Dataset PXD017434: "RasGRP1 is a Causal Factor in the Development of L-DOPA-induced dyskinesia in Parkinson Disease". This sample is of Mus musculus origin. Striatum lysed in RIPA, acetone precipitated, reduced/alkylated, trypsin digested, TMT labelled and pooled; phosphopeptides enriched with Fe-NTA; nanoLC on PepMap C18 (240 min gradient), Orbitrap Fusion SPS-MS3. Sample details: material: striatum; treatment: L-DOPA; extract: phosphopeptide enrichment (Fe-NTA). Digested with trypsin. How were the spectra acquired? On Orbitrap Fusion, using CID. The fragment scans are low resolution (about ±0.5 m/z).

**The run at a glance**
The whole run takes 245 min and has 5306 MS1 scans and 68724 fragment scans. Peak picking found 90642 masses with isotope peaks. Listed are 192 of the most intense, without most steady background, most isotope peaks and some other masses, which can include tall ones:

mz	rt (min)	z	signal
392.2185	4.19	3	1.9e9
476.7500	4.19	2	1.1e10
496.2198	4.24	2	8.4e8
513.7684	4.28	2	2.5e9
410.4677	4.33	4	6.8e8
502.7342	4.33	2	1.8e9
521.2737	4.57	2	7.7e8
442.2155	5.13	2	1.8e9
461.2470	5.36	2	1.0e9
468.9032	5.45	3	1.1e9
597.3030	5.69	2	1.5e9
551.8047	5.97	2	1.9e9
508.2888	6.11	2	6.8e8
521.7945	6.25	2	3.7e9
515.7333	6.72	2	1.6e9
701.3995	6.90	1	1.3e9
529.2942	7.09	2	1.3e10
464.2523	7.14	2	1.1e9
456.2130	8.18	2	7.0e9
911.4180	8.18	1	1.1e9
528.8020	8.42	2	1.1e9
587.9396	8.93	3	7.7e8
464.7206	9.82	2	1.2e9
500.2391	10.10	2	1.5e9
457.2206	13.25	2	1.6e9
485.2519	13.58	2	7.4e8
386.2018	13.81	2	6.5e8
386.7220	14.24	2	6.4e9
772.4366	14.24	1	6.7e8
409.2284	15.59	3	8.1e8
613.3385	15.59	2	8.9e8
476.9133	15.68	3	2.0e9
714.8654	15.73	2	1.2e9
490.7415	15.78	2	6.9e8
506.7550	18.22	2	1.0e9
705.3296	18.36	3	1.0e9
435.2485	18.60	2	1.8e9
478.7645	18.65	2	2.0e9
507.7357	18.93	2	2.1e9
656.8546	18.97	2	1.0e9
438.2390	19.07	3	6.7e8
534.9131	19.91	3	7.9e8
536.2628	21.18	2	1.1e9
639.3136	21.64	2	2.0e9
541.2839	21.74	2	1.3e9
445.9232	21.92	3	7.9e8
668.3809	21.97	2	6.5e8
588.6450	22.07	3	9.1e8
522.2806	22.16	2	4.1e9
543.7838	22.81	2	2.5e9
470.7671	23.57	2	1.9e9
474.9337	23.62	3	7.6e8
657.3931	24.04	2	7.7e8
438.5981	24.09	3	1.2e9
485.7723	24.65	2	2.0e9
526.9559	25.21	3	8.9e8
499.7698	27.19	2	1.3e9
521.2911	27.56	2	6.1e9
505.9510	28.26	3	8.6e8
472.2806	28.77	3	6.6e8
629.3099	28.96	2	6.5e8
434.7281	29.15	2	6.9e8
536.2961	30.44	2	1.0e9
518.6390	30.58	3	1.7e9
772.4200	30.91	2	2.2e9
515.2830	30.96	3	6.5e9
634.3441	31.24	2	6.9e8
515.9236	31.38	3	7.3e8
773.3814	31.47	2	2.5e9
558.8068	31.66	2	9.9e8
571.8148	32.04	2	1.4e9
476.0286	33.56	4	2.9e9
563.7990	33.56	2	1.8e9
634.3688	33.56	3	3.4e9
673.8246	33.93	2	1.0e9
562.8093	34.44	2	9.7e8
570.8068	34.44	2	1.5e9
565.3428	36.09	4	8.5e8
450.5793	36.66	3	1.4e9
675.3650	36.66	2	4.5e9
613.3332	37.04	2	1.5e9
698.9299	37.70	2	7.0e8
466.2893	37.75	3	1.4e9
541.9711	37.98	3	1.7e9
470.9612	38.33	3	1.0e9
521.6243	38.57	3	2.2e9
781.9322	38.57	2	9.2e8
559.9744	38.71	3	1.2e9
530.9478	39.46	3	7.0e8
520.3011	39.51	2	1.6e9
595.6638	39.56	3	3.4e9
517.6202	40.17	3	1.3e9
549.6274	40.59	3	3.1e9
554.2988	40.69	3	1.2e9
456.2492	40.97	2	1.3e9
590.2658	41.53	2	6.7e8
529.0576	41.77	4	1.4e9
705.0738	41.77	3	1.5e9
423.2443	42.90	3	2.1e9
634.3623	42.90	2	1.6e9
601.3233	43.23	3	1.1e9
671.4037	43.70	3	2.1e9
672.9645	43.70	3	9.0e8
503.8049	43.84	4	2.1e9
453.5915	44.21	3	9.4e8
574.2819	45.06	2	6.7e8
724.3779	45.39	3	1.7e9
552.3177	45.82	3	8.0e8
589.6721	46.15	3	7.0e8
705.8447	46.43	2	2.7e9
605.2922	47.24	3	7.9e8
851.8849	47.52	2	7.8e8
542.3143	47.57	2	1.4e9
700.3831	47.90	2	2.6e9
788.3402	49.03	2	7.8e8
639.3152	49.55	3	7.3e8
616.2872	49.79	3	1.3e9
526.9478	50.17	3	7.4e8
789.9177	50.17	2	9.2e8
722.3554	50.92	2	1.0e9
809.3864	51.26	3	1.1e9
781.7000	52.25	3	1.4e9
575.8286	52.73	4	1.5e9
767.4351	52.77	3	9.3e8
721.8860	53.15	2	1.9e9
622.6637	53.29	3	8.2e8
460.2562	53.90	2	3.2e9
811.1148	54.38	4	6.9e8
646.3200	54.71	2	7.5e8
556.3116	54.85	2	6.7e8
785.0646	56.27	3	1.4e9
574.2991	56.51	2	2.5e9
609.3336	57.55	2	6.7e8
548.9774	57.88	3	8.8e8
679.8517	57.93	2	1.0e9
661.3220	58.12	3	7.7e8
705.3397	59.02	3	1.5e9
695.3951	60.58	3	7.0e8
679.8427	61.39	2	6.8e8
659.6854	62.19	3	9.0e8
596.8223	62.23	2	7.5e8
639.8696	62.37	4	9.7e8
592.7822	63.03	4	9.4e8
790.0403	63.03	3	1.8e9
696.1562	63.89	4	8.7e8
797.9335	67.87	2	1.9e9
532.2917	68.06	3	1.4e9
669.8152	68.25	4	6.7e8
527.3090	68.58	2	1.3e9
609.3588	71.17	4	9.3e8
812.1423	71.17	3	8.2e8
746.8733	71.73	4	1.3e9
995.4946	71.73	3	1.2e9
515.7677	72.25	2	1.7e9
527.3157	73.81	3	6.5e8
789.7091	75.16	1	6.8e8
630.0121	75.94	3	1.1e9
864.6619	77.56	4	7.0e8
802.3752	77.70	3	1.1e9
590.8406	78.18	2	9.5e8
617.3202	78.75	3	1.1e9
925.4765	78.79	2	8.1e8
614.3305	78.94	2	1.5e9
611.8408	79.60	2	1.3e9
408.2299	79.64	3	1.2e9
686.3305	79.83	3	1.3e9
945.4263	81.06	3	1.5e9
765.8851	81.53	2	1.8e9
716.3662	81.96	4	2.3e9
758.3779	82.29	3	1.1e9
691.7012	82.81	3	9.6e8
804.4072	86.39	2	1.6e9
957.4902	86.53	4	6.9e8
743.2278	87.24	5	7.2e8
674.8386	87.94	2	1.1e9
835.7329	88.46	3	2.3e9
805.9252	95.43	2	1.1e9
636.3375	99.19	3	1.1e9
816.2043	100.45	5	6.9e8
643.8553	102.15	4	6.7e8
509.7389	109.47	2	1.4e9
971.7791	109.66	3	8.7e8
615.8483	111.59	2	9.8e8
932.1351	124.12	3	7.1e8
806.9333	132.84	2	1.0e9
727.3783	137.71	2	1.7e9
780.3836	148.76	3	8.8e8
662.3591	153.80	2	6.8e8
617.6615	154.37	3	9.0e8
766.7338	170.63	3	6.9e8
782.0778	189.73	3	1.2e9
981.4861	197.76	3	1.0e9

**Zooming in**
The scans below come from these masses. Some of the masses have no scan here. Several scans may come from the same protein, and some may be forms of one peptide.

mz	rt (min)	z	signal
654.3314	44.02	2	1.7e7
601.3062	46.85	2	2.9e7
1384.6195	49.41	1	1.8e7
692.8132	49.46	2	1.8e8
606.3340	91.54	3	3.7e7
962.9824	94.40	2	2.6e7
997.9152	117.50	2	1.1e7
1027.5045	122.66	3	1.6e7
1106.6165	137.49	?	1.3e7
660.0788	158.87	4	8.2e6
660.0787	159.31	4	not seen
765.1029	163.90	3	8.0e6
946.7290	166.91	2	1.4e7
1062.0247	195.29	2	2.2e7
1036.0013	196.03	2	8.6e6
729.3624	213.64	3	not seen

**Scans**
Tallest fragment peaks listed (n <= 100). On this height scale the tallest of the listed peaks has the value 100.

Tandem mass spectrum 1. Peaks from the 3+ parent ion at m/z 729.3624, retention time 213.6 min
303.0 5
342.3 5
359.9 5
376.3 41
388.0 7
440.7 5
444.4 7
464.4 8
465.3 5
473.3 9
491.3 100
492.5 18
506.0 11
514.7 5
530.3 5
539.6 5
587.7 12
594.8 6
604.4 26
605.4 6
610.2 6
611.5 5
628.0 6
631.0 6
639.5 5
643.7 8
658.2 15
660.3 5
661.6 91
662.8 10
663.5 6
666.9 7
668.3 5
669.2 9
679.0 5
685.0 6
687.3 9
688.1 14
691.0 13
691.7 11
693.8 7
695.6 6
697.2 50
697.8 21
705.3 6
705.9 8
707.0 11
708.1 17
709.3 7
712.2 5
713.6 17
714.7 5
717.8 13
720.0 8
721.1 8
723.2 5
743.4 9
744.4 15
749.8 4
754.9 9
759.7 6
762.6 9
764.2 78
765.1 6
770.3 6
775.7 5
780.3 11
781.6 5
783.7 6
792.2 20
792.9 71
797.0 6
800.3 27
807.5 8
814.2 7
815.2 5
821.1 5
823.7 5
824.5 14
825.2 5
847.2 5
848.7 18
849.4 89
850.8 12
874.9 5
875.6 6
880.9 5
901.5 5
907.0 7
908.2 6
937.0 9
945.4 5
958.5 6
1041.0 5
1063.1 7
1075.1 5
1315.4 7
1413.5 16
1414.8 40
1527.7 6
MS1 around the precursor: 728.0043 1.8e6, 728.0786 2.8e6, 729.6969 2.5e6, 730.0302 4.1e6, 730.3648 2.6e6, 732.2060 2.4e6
Fragment matches:
  376.3 y1
  604.4 y3
  661.6 y4
  762.6 y5
  687.3 y10++
  821.1 y12++
  464.4 b6++
  792.2 b12++
  849.4 b13++
  744.4 y5-H2O
  800.3 b13-H3PO4++
  697.2 precursor-H3PO4+++
  605.4 y3 13C
Best match: [TMT6plex]-QTSMHLGS[Phospho]LC[Carbamidomethyl]TGDIK[TMT6plex]
Conf.: toss-up, 45%
Also possible: [TMT6plex]-QTSMHLGSLC[Carbamidomethyl]T[Phospho]GDIK[TMT6plex] [toss-up, 40%]
Same sequence; the site is what is uncertain.
Source protein: G patch domain-containing protein 2 (Gpatch2, Q7TQC7)

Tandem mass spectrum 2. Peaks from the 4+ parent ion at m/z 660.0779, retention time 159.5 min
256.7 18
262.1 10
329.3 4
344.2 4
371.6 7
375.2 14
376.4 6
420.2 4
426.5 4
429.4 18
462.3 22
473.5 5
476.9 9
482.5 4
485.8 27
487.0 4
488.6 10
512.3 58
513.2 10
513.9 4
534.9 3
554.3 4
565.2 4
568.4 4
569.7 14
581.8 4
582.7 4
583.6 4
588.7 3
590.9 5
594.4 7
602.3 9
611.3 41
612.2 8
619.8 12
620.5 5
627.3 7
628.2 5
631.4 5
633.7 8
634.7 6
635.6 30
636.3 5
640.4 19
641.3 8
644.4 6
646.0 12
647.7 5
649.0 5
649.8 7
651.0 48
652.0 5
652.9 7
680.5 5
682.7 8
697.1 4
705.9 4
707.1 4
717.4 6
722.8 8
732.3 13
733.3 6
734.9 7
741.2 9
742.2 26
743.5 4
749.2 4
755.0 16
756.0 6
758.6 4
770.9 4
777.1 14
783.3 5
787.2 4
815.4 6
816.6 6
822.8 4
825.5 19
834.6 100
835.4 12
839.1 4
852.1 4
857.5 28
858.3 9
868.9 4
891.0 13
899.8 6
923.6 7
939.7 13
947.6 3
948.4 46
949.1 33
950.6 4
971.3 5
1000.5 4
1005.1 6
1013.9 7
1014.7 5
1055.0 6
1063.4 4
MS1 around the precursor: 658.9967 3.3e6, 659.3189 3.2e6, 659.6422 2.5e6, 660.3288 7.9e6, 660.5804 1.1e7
Fragment matches:
  262.1 y2
  375.2 y3
  512.3 y4
  256.7 y4++
  611.3 y5
  857.5 y7
  429.4 y7++
  485.8 y8++
  329.3 b1
  923.6 b6
  462.3 b6++
  619.8 b9++
  777.1 b11++
  834.6 b12++
  891.0 b13++
  948.4 b14++
  825.5 b12-H2O++
  569.7 b8++ or y10-H2O++
  513.2 y4 13C
  612.2 y5 13C
  858.3 y7 13C
Best match: [TMT6plex]-VPRPEDTLTY[Phospho]ADLDMVHLSR
Conf.: very likely, 90%
Also possible: [TMT6plex]-VPRPEDTLT[Phospho]YADLDMVHLSR [long shot, 5%]
Same sequence; the site is what is uncertain.
Source protein: Tyrosine-protein phosphatase non-receptor type substrate 1 (Sirpa, P97797)

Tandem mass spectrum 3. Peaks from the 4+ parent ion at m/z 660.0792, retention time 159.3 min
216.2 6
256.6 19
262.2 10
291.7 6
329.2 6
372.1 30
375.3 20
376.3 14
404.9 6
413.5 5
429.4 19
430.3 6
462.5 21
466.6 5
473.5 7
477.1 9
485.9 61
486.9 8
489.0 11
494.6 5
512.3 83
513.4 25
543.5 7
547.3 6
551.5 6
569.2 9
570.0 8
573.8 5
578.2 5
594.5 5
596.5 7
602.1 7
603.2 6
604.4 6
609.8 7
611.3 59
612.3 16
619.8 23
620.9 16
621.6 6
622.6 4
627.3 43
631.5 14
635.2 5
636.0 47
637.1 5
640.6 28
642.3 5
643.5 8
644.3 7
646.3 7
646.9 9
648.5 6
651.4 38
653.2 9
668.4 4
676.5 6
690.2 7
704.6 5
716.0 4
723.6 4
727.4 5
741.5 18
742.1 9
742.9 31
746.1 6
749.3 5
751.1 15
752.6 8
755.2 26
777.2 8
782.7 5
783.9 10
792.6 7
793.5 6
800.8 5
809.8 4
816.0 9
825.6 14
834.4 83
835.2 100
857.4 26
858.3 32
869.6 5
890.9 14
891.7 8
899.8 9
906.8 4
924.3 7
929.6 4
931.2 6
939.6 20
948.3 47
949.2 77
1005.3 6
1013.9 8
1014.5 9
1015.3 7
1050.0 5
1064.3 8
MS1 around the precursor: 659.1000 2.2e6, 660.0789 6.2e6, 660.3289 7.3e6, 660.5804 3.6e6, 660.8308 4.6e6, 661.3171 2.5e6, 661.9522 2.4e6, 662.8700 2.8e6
Same precursor as scan 2 and at about the same time. The peaks in common include that scan's y2, y3, y4, y4++, y5, y7, y7++ and y8++.
Fragment matches:
  262.2 y2
  375.3 y3
  512.3 y4
  256.6 y4++
  611.3 y5
  857.4 y7
  429.4 y7++
  485.9 y8++
  751.1 y12++
  858.3 y14++
  329.2 b1
  462.5 b6++
  619.8 b9++
  741.5 b10++
  834.4 b12++
  890.9 b13++
  948.3 b14++
  1013.9 b15++
  755.2 b17+++
  825.6 b12-H2O++
  939.6 b14-H2O++
  513.4 y4 13C
  612.3 y5 13C
Best match: [TMT6plex]-VPRPEDTLTY[Phospho]ADLDMVHLSR
Conf.: near certain, 98%
Also possible: none
Source protein: Tyrosine-protein phosphatase non-receptor type substrate 1 (Sirpa, P97797)

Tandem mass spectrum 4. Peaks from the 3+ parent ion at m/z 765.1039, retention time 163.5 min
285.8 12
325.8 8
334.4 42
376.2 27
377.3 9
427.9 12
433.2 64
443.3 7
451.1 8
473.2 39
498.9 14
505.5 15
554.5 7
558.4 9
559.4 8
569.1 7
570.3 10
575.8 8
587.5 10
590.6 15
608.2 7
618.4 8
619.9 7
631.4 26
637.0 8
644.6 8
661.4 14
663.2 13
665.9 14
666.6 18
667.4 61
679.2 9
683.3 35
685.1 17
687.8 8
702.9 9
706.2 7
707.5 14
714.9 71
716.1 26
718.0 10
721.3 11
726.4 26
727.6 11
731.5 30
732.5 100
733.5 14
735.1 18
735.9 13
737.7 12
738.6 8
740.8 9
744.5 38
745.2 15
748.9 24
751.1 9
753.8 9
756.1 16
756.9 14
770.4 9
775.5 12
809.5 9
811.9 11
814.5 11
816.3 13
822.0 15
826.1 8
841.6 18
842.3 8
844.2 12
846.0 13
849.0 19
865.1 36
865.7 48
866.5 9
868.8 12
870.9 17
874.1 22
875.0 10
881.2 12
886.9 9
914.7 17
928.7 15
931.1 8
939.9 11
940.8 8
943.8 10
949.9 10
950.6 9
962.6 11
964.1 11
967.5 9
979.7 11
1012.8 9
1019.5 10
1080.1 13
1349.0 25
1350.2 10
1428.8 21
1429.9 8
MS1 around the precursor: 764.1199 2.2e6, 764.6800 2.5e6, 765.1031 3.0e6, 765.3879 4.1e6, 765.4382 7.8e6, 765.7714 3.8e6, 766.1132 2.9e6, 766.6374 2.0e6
Fragment matches:
  376.2 y1
  473.2 y2
  570.3 y3
  285.8 y3++
  667.4 y4
  334.4 y4++
  865.7 y6
  433.2 y6++
  775.5 y12++
  631.4 b4
  744.5 b5
  841.6 b6
  1428.8 b11
  714.9 b11++
  665.9 b11-H3PO4++
  726.4 b5-H2O or y12-H3PO4++
  939.9 y15++ or y16-H3PO4++
  732.5 precursor-H3PO4+++
  377.3 y1 13C
  866.5 y6 13C
  1429.9 b11 13C
Best match: [TMT6plex]-SVSQLPS[Phospho]PPLLPTPPPK[TMT6plex]
Conf.: near certain, 99%
Also possible: none
Source protein: Phosphatase and actin regulator 3 (Phactr3, Q8BYK5)

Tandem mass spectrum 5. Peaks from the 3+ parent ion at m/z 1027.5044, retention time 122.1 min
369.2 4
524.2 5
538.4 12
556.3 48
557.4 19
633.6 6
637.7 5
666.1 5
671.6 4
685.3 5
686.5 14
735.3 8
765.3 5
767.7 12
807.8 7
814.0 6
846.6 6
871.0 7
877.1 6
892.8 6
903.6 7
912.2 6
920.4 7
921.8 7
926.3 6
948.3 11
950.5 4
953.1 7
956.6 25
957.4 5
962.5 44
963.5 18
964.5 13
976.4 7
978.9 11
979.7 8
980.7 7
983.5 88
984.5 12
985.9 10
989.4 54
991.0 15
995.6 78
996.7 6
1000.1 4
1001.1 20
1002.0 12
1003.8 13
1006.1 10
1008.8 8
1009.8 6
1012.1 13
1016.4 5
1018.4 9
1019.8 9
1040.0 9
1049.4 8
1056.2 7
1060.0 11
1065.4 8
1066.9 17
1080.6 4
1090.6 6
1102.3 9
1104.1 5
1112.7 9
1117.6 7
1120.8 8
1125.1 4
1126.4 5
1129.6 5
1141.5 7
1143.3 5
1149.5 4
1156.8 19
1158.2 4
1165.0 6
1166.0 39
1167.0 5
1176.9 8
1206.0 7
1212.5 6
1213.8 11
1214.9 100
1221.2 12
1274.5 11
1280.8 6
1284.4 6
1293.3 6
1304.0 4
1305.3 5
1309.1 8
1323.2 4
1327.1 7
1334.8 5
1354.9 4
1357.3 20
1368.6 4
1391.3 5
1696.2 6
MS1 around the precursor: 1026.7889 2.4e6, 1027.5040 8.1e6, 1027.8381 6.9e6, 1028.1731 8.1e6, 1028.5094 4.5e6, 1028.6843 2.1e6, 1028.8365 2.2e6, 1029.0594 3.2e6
Fragment matches:
  369.2 y3
  1274.5 y11
  956.6 b8
  991.0 b19++
  556.3 b4-H2O
  1156.8 y23-H3PO4++ or y22++
  557.4 b4-H2O 13C
  957.4 b8 13C
Best match: [TMT6plex]-AVSSPPTSPRPGSAATISSS[Phospho]AS[Phospho]NIVPPR
Conf.: long shot, 15%
Also possible: [TMT6plex]-AVSSPPTSPRPGSAATIS[Phospho]SS[Phospho]ASNIVPPR [long shot, 10%]; [TMT6plex]-AVSSPPTSPRPGSAATISS[Phospho]S[Phospho]ASNIVPPR [long shot, 5%]; [TMT6plex]-AVSSPPTSPRPGSAATIS[Phospho]S[Phospho]SASNIVPPR [long shot, 5%]
Same sequence; the site is what is uncertain.
Source protein: Signal recognition particle subunit SRP72 (Srp72, F8VQC1), if the peptide is right

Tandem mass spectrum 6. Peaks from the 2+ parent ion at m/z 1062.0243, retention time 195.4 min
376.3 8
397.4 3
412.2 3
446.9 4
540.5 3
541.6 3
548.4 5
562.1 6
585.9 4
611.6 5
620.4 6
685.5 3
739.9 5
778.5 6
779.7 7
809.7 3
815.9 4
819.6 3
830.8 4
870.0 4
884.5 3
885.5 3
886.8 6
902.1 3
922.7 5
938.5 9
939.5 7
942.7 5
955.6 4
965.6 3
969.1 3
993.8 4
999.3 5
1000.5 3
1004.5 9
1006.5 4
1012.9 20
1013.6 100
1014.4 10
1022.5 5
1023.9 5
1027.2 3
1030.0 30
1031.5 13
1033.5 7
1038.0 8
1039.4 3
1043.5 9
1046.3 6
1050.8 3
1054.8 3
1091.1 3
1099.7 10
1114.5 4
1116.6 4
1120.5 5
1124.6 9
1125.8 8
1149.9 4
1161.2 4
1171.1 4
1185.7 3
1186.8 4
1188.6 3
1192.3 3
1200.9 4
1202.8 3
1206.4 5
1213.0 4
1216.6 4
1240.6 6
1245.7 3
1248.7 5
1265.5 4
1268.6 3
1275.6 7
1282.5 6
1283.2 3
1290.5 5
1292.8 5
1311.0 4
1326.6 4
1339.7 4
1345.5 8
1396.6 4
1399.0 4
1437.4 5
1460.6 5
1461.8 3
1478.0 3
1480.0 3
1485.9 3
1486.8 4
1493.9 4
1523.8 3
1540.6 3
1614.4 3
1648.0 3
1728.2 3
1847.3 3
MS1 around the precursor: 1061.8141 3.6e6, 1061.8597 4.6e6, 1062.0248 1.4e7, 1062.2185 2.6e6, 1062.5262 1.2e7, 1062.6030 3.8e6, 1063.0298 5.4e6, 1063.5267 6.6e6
Fragment matches:
  376.3 y1
  1033.5 y6
  1120.5 y7
  1248.7 y8
  611.6 b3
  778.5 b4
  1012.9 precursor-H3PO4++
Best match: [TMT6plex]-FFSS[Phospho]PQSFLEHMK[TMT6plex]
Conf.: toss-up, 60%
Also possible: [TMT6plex]-S[Phospho]IQFVDWC[Carbamidomethyl]PTGFK[TMT6plex] [long shot, 15%]; [TMT6plex]-FFS[Phospho]SPQSFLEHMK[TMT6plex] [long shot, 5%]
Source protein: Zinc finger protein 882 (Zfp882, E9Q4R4), if the peptide is right

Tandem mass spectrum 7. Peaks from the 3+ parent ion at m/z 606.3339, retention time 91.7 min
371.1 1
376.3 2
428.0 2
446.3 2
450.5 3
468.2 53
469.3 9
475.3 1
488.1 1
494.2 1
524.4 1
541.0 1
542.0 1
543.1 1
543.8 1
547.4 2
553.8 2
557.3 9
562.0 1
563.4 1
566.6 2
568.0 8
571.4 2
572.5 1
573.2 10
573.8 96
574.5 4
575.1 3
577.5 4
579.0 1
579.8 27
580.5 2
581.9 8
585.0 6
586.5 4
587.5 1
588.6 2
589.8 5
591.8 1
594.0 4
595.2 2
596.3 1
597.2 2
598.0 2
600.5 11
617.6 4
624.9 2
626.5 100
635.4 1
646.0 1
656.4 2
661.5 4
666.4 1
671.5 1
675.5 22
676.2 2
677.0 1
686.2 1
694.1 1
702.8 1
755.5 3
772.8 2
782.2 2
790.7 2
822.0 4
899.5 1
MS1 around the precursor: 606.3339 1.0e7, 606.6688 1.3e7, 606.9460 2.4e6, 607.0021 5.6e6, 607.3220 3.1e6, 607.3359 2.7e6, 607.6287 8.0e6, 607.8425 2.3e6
Fragment matches:
  468.2 y4
  656.4 b4
  755.5 b5
  585.0 b9++
  675.5 b10++
  822.0 b13++
  626.5 b10-H3PO4++
  573.8 precursor-H3PO4+++
  600.5 precursor-H2O+++
  469.3 y4 13C
Best match: [TMT6plex]-SEPLVSGIRT[Phospho]PPVR
Conf.: near certain, 98%
Also possible: none
Source protein: Phosphatase and actin regulator 3 (Phactr3, Q8BYK5)

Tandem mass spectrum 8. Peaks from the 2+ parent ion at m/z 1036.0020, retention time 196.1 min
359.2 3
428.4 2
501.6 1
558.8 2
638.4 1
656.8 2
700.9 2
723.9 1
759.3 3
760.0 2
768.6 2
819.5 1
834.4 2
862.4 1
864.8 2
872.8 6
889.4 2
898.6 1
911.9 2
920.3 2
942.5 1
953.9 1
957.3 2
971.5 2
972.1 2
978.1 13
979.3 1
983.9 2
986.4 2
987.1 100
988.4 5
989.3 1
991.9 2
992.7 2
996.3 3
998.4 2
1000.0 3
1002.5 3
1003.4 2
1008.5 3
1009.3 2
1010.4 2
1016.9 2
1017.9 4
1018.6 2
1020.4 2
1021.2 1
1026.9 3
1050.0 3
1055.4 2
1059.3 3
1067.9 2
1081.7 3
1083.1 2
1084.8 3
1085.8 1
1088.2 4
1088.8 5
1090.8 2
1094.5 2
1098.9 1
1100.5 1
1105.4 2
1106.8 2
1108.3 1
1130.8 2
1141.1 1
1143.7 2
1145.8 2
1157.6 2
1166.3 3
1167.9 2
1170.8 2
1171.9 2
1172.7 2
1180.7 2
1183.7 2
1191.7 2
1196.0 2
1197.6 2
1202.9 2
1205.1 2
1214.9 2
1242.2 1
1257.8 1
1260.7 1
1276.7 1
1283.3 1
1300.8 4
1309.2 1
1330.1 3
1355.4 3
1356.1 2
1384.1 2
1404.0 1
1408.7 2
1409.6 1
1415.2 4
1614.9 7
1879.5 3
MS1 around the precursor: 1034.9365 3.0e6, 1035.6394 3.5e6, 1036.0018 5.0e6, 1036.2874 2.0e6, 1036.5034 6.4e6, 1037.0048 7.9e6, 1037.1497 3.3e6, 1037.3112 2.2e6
Fragment matches:
  359.2 y3
  759.3 b5
  971.5 b7
  1084.8 b8
  1300.8 b10
  889.4 y8-H3PO4
  1002.5 y9-H3PO4
  1614.9 b13-H3PO4
  1143.7 a9
  987.1 precursor-H3PO4++
  1026.9 precursor-H2O++
  1003.4 y9-H3PO4 13C
  1085.8 b8 13C
Best match: [TMT6plex]-TGLEELVLSEMNS[Phospho]PSR
Conf.: near certain, 98%
Also possible: none
Source protein: GRIP1-associated protein 1 (Gripap1, Q8VD04)

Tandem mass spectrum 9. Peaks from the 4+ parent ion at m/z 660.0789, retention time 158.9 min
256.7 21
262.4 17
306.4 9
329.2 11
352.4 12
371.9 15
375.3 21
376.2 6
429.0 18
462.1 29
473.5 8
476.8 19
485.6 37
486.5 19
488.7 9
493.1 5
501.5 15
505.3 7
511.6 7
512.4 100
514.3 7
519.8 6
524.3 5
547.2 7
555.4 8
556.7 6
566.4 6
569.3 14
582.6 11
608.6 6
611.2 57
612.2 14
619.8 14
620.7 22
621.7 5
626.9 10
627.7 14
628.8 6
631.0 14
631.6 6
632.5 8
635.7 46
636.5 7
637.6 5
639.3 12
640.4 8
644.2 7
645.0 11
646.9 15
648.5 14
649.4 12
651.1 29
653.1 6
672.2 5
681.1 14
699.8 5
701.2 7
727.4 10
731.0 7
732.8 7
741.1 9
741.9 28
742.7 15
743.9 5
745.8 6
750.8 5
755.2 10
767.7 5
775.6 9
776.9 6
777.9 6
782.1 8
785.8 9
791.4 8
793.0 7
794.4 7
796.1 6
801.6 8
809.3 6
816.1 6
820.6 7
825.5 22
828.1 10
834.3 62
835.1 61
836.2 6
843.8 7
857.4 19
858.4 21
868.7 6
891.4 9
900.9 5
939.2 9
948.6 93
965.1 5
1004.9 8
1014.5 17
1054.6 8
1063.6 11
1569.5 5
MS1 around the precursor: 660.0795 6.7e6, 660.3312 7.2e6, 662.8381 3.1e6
Same precursor as scan 3 and at about the same time. The peaks in common include that scan's y2, y3, y4, y4++, y5, y7, y8++ and y14++.
Fragment matches:
  262.4 y2
  375.3 y3
  512.4 y4
  256.7 y4++
  611.2 y5
  306.4 y5++
  371.9 y6++
  857.4 y7
  485.6 y8++
  858.4 y14++
  329.2 b1
  582.6 b3
  569.3 b8++
  776.9 b11++
  834.3 b12++
  891.4 b13++
  948.6 b14++
  1063.6 b16++
  755.2 b17+++
  825.5 b12-H2O++
  1054.6 b16-H2O++
  741.9 b10++ or y12-H2O++
  376.2 y3 13C
  612.2 y5 13C
Best match: [TMT6plex]-VPRPEDTLTY[Phospho]ADLDMVHLSR
Conf.: likely, 75%
Also possible: [TMT6plex]-VPRPEDTLT[Phospho]YADLDMVHLSR [long shot, 25%]
Same sequence; the site is what is uncertain.
Source protein: Tyrosine-protein phosphatase non-receptor type substrate 1 (Sirpa, P97797)

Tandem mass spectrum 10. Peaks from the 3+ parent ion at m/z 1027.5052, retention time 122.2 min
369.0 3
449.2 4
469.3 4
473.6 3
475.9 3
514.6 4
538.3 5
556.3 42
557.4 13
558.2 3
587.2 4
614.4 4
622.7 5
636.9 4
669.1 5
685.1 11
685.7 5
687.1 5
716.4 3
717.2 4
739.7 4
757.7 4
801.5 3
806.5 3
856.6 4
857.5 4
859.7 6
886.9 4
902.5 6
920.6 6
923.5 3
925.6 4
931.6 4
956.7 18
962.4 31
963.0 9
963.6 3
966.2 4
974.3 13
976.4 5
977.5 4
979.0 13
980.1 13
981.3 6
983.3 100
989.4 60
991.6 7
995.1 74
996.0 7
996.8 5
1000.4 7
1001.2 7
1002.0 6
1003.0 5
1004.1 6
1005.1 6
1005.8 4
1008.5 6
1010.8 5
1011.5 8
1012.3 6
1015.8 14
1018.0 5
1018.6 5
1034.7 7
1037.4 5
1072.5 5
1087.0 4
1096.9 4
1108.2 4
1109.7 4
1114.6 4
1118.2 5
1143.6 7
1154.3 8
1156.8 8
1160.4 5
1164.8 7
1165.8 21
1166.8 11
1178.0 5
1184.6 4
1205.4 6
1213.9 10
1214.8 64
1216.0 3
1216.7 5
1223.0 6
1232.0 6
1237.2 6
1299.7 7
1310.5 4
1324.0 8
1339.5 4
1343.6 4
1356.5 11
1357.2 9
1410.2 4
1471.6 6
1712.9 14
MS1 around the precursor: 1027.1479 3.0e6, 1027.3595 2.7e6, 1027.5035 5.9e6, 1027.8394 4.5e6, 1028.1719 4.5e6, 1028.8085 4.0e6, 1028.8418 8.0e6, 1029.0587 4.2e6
Fragment matches:
  1165.8 y23++
  1213.9 y24++
  1114.6 b20++
  925.6 y19-H3PO4++
  1156.8 y23-H2O++
  469.3 b3-H2O
  556.3 b4-H3PO4
  685.1 b11-H2O++
  979.0 b18-H3PO4++
  974.3 y20-H3PO4++ or y19++
  1356.5 b26-H3PO4++ or b25++
  995.1 precursor-H3PO4+++
  557.4 b4-H3PO4 13C
Best match: [TMT6plex]-AVSS[Phospho]PPTSPRPGSAATIS[Phospho]SSASNIVPPR
Conf.: long shot, 15%
Also possible: [TMT6plex]-AVS[Phospho]SPPTSPRPGSAATIS[Phospho]SSASNIVPPR [long shot, 10%]; [TMT6plex]-AVSS[Phospho]PPTS[Phospho]PRPGSAATISSSASNIVPPR [long shot, 10%]; [TMT6plex]-AVSS[Phospho]PPTSPRPGSAATISS[Phospho]SASNIVPPR [long shot, 5%]
Same sequence; the site is what is uncertain.
Source protein: Signal recognition particle subunit SRP72 (Srp72, F8VQC1), if the peptide is right

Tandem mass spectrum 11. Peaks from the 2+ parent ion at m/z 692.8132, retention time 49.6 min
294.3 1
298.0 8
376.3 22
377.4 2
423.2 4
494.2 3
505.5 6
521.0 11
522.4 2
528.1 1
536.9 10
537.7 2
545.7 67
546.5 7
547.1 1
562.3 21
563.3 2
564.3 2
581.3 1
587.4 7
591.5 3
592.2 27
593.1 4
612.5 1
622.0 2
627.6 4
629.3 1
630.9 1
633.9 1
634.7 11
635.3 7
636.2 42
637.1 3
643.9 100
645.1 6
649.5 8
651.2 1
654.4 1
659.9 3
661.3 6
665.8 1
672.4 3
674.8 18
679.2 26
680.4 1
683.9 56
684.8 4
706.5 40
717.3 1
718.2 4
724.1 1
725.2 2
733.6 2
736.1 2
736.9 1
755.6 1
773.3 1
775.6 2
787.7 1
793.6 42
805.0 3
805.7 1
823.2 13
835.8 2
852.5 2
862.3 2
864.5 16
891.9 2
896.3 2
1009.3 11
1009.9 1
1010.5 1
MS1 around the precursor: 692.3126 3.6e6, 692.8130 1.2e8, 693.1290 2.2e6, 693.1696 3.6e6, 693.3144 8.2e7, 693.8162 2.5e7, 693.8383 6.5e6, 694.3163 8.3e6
Fragment matches:
  376.3 y1
  505.5 y2
  562.3 y3
  649.5 y4
  706.5 y5
  793.6 y6
  864.5 y7
  545.7 y9++
  636.2 y10++
  521.0 b4
  592.2 b5
  679.2 b6
  823.2 b8
  1009.3 b10
  536.9 y9-H2O++
  587.4 y10-H3PO4++
  423.2 b4-H3PO4
  494.2 b5-H3PO4
  581.3 b6-H3PO4
  661.3 b6-H2O
  718.2 b7-H2O
  725.2 b8-H3PO4
  862.3 b9-H2O
  643.9 precursor-H3PO4++
  683.9 precursor-H2O++
  377.4 y1 13C
  563.3 y3 13C
  593.1 b5 13C
Best match: [Acetyl]-AT[Phospho]PEASGSGEK[TMT6plex]
Conf.: near certain, 99%
Also possible: none
Source protein: Cytochrome b5 type B (Cyb5b, Q9CQX2)

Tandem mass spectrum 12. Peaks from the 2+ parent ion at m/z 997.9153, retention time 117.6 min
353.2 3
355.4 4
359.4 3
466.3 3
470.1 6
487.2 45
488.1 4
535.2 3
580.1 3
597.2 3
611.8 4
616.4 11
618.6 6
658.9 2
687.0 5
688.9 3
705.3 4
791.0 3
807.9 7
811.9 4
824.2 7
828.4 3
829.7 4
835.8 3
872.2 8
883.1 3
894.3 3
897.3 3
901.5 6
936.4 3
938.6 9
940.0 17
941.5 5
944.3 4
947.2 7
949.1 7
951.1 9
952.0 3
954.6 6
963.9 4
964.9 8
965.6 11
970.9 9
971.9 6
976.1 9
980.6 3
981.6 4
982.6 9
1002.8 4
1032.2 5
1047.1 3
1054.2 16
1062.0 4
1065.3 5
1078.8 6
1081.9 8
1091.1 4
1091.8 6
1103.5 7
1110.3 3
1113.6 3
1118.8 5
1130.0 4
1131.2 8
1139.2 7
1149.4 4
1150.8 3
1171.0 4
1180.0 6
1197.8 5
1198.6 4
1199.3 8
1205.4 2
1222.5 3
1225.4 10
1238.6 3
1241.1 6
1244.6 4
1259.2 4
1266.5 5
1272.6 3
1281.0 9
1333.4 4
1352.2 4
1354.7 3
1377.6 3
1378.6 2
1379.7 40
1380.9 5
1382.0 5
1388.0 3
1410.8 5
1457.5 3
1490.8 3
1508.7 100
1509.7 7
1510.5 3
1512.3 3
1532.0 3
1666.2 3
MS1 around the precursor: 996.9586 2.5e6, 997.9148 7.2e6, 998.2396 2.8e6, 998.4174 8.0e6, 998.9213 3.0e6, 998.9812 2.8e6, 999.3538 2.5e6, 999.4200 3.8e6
Fragment matches:
  487.2 y5
  616.4 y6
  941.5 y9
  1377.6 y13
  359.4 b1
  618.6 b3
  1054.2 b7
  1266.5 b9
  1379.7 b10
  1508.7 b11
  1222.5 y12-H3PO4
  1410.8 b11-H3PO4
  1490.8 b11-H2O
  488.1 y5 13C
  1380.9 b10 13C
  1509.7 b11 13C
Best match: [TMT6plex]-EC[Carbamidomethyl]VGS[Phospho]PDPDLEPGEAN
Conf.: near certain, 99%
Also possible: none
Source protein: GRIP1-associated protein 1 (Gripap1, Q8VD04)

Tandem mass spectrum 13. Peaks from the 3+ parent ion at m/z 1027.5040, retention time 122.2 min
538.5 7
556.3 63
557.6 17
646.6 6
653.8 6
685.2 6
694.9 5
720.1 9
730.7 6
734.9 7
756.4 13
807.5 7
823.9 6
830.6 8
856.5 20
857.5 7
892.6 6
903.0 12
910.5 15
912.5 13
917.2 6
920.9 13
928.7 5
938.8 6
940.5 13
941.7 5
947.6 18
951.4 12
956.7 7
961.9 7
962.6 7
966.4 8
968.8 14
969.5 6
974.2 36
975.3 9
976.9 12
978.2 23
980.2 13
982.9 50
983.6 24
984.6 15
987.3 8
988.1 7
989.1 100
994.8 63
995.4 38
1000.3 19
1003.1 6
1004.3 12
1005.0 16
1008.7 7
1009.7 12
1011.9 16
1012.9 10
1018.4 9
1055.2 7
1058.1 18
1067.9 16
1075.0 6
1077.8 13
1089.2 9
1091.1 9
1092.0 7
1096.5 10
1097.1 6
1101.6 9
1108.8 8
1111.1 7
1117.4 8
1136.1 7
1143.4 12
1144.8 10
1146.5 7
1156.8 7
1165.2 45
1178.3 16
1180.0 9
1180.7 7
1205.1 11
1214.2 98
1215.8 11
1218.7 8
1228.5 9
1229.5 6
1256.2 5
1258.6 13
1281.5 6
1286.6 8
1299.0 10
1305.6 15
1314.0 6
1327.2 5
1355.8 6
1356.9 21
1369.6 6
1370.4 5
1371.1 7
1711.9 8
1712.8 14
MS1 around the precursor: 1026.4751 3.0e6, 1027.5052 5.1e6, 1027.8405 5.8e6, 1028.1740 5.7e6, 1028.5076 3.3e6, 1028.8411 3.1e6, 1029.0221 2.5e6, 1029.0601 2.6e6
Fragment matches:
  940.5 y9
  1711.9 y18
  856.5 y18++
  982.9 y20++
  1214.2 y24++
  1369.6 b10
  1356.9 b25++
  1096.5 y11-H2O
  974.2 y20-H2O++
  556.3 b4-H3PO4
  1144.8 b22-H3PO4++
  1018.4 b8-H3PO4 or b18-H2O++
  1165.2 y24-H3PO4++ or y23++
  994.8 precursor-H3PO4+++
  941.7 y9 13C
  1370.4 b10 13C
Best match: [TMT6plex]-AVSS[Phospho]PPTS[Phospho]PRPGSAATISSSASNIVPPR
Conf.: likely, 80%
Also possible: [TMT6plex]-AVS[Phospho]SPPTS[Phospho]PRPGSAATISSSASNIVPPR [long shot, 10%]
Same sequence; the site is what is uncertain.
Source protein: Signal recognition particle subunit SRP72 (Srp72, F8VQC1)

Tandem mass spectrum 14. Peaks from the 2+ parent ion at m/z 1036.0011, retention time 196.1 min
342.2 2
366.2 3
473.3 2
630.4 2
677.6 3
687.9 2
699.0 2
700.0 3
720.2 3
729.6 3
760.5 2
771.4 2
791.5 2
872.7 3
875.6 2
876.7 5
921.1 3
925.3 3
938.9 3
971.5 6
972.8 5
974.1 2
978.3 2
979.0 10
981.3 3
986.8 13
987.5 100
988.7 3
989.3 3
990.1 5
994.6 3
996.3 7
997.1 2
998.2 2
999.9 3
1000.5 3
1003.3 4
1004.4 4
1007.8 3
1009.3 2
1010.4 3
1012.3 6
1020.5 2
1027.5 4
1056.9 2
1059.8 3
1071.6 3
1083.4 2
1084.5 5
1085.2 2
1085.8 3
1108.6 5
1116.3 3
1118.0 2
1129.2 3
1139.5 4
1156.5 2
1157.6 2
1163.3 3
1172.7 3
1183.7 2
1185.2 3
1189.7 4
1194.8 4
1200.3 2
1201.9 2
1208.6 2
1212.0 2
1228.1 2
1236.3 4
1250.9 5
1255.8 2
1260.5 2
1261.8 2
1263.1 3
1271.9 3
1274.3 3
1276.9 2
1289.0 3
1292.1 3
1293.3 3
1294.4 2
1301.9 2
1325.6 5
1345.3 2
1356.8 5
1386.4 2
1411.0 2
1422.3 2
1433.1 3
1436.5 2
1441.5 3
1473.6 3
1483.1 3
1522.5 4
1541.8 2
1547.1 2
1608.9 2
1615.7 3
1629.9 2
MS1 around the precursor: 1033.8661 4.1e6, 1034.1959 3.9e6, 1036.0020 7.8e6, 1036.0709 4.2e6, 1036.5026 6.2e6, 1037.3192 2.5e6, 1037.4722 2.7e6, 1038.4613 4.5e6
Fragment matches:
  1441.5 y12
  630.4 b4
  971.5 b7
  1084.5 b8
  473.3 a3
  986.8 precursor-H3PO4++
Best match: [TMT6plex]-TGLEELVLSEMNS[Phospho]PSR
Conf.: toss-up, 50%
Also possible: [TMT6plex]-TGLEELVLSEMNSPS[Phospho]R [long shot, 15%]; [TMT6plex]-TGLEELVLS[Phospho]EMNSPSR [long shot, 10%]
Same sequence; the site is what is uncertain.
Source protein: GRIP1-associated protein 1 (Gripap1, Q8VD04), if the peptide is right

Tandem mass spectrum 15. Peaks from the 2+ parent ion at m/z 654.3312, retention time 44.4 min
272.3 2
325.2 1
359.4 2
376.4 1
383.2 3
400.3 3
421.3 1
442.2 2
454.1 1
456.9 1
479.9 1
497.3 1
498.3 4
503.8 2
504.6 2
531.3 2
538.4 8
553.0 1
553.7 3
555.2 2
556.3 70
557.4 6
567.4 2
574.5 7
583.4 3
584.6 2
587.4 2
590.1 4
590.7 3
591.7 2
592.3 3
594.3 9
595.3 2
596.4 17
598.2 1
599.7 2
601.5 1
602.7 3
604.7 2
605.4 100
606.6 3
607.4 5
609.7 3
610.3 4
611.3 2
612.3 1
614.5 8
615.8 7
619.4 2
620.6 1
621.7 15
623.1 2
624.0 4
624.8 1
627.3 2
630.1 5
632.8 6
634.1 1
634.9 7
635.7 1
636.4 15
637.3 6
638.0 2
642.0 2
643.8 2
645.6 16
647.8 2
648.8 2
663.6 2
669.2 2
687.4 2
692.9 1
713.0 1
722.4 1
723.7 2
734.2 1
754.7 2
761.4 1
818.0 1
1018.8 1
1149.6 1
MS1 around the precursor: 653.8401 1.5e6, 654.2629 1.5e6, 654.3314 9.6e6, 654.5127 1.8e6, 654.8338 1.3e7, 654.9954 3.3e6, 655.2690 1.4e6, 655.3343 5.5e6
Fragment matches:
  400.3 b2
  574.5 b4
  619.4 y5-H2O
  636.4 y6-H3PO4
  556.3 b4-H2O
  605.4 precursor-H3PO4++
  645.6 precursor-H2O++
  557.4 b4-H2O 13C
Best match: [TMT6plex]-AVSSPPTS[Phospho]PR
Conf.: toss-up, 60%
Also possible: [TMT6plex]-AVSSPPT[Phospho]SPR [long shot, 30%]
Same sequence; the site is what is uncertain.
Source protein: Signal recognition particle subunit SRP72 (Srp72, F8VQC1)

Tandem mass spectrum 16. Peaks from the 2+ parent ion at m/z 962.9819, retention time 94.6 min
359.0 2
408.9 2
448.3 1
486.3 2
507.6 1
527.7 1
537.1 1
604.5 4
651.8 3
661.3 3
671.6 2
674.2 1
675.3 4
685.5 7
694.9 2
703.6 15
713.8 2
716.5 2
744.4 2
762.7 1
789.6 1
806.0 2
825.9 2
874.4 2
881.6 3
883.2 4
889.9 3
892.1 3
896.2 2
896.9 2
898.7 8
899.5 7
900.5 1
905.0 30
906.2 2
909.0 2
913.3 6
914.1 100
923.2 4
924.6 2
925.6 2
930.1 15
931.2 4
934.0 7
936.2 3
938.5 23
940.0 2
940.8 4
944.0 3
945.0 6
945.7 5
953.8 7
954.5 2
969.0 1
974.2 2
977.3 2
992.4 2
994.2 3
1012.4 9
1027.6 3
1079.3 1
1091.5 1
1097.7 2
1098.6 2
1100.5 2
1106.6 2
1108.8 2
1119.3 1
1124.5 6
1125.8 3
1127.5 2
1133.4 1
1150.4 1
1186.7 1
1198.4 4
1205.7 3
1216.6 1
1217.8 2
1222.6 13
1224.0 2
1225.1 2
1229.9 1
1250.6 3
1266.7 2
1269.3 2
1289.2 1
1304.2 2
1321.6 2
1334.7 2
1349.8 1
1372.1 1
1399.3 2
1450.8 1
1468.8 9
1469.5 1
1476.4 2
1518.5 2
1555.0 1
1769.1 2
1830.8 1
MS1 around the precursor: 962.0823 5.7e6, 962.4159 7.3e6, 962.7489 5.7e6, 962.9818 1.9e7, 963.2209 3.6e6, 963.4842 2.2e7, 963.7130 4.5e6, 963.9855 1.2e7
Fragment matches:
  1012.4 y10
  1222.6 y12
  661.3 y13++
  604.5 b4
  703.6 b5
  1027.6 y11-H3PO4
  1124.5 y12-H3PO4
  1205.7 y12-NH3
  685.5 b5-H2O
  1468.8 b14-H3PO4
  675.3 a5
  914.1 precursor-H3PO4++
Best match: [TMT6plex]-VTSSVPLPSGGTSS[Phospho]PSR
Conf.: likely, 75%
Also possible: [TMT6plex]-VTSSVPLPSGGTS[Phospho]SPSR [long shot, 10%]; [TMT6plex]-VTSSVPLPSGGT[Phospho]SSPSR [long shot, 5%]; [TMT6plex]-VTSSVPLPS[Phospho]GGTSSPSR [long shot, 5%]
Same sequence; the site is what is uncertain.
Source protein: Sorting nexin-17 (Snx17, Q8BVL3)

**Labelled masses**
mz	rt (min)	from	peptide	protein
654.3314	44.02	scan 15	[TMT6plex]-AVSSPPTS[Phospho]PR (site uncertain)	Srp72
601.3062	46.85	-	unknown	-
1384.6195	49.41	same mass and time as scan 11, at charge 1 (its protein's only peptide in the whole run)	[Acetyl]-AT[Phospho]PEASGSGEK[TMT6plex]	Cyb5b (rests on one peptide)
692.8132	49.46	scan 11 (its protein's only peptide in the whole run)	[Acetyl]-AT[Phospho]PEASGSGEK[TMT6plex]	Cyb5b (rests on one peptide)
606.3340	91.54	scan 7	[TMT6plex]-SEPLVSGIRT[Phospho]PPVR	Phactr3
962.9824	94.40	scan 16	[TMT6plex]-VTSSVPLPSGGTSS[Phospho]PSR (site uncertain)	Snx17
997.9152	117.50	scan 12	[TMT6plex]-EC[Carbamidomethyl]VGS[Phospho]PDPDLEPGEAN	Gripap1
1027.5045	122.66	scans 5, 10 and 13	[TMT6plex]-AVSS[Phospho]PPTS[Phospho]PRPGSAATISSSASNIVPPR (site uncertain)	Srp72
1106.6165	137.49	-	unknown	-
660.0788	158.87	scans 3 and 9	[TMT6plex]-VPRPEDTLTY[Phospho]ADLDMVHLSR	Sirpa
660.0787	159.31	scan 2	[TMT6plex]-VPRPEDTLTY[Phospho]ADLDMVHLSR (site uncertain)	Sirpa
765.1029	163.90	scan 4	[TMT6plex]-SVSQLPS[Phospho]PPLLPTPPPK[TMT6plex]	Phactr3
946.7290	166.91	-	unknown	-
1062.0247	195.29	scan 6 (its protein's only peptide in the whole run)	[TMT6plex]-FFSS[Phospho]PQSFLEHMK[TMT6plex] (uncertain)	Zfp882, if the peptide is right (rests on one peptide)
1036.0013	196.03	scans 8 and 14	[TMT6plex]-TGLEELVLSEMNS[Phospho]PSR	Gripap1
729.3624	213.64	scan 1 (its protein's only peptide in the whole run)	[TMT6plex]-QTSMHLGS[Phospho]LC[Carbamidomethyl]TGDIK[TMT6plex] (site uncertain)	Gpatch2 (rests on one peptide)

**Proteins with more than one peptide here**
- Scans 4 and 7: 2 peptides of Phosphatase and actin regulator 3 (Phactr3, Q8BYK5). These scans cover residues 49-62 and 223-239 of its 558 residues.
- Scans 8 and 12: 2 peptides of GRIP1-associated protein 1 (Gripap1, Q8VD04). These scans cover residues 608-623 and 791-806 of its 806 residues. Scan 14 may belong here too.
- Scans 13 and 15: 2 peptides of Signal recognition particle subunit SRP72 (Srp72, F8VQC1). These scans cover residues 618-645 of its 671 residues. Scans 5 and 10 may belong here too.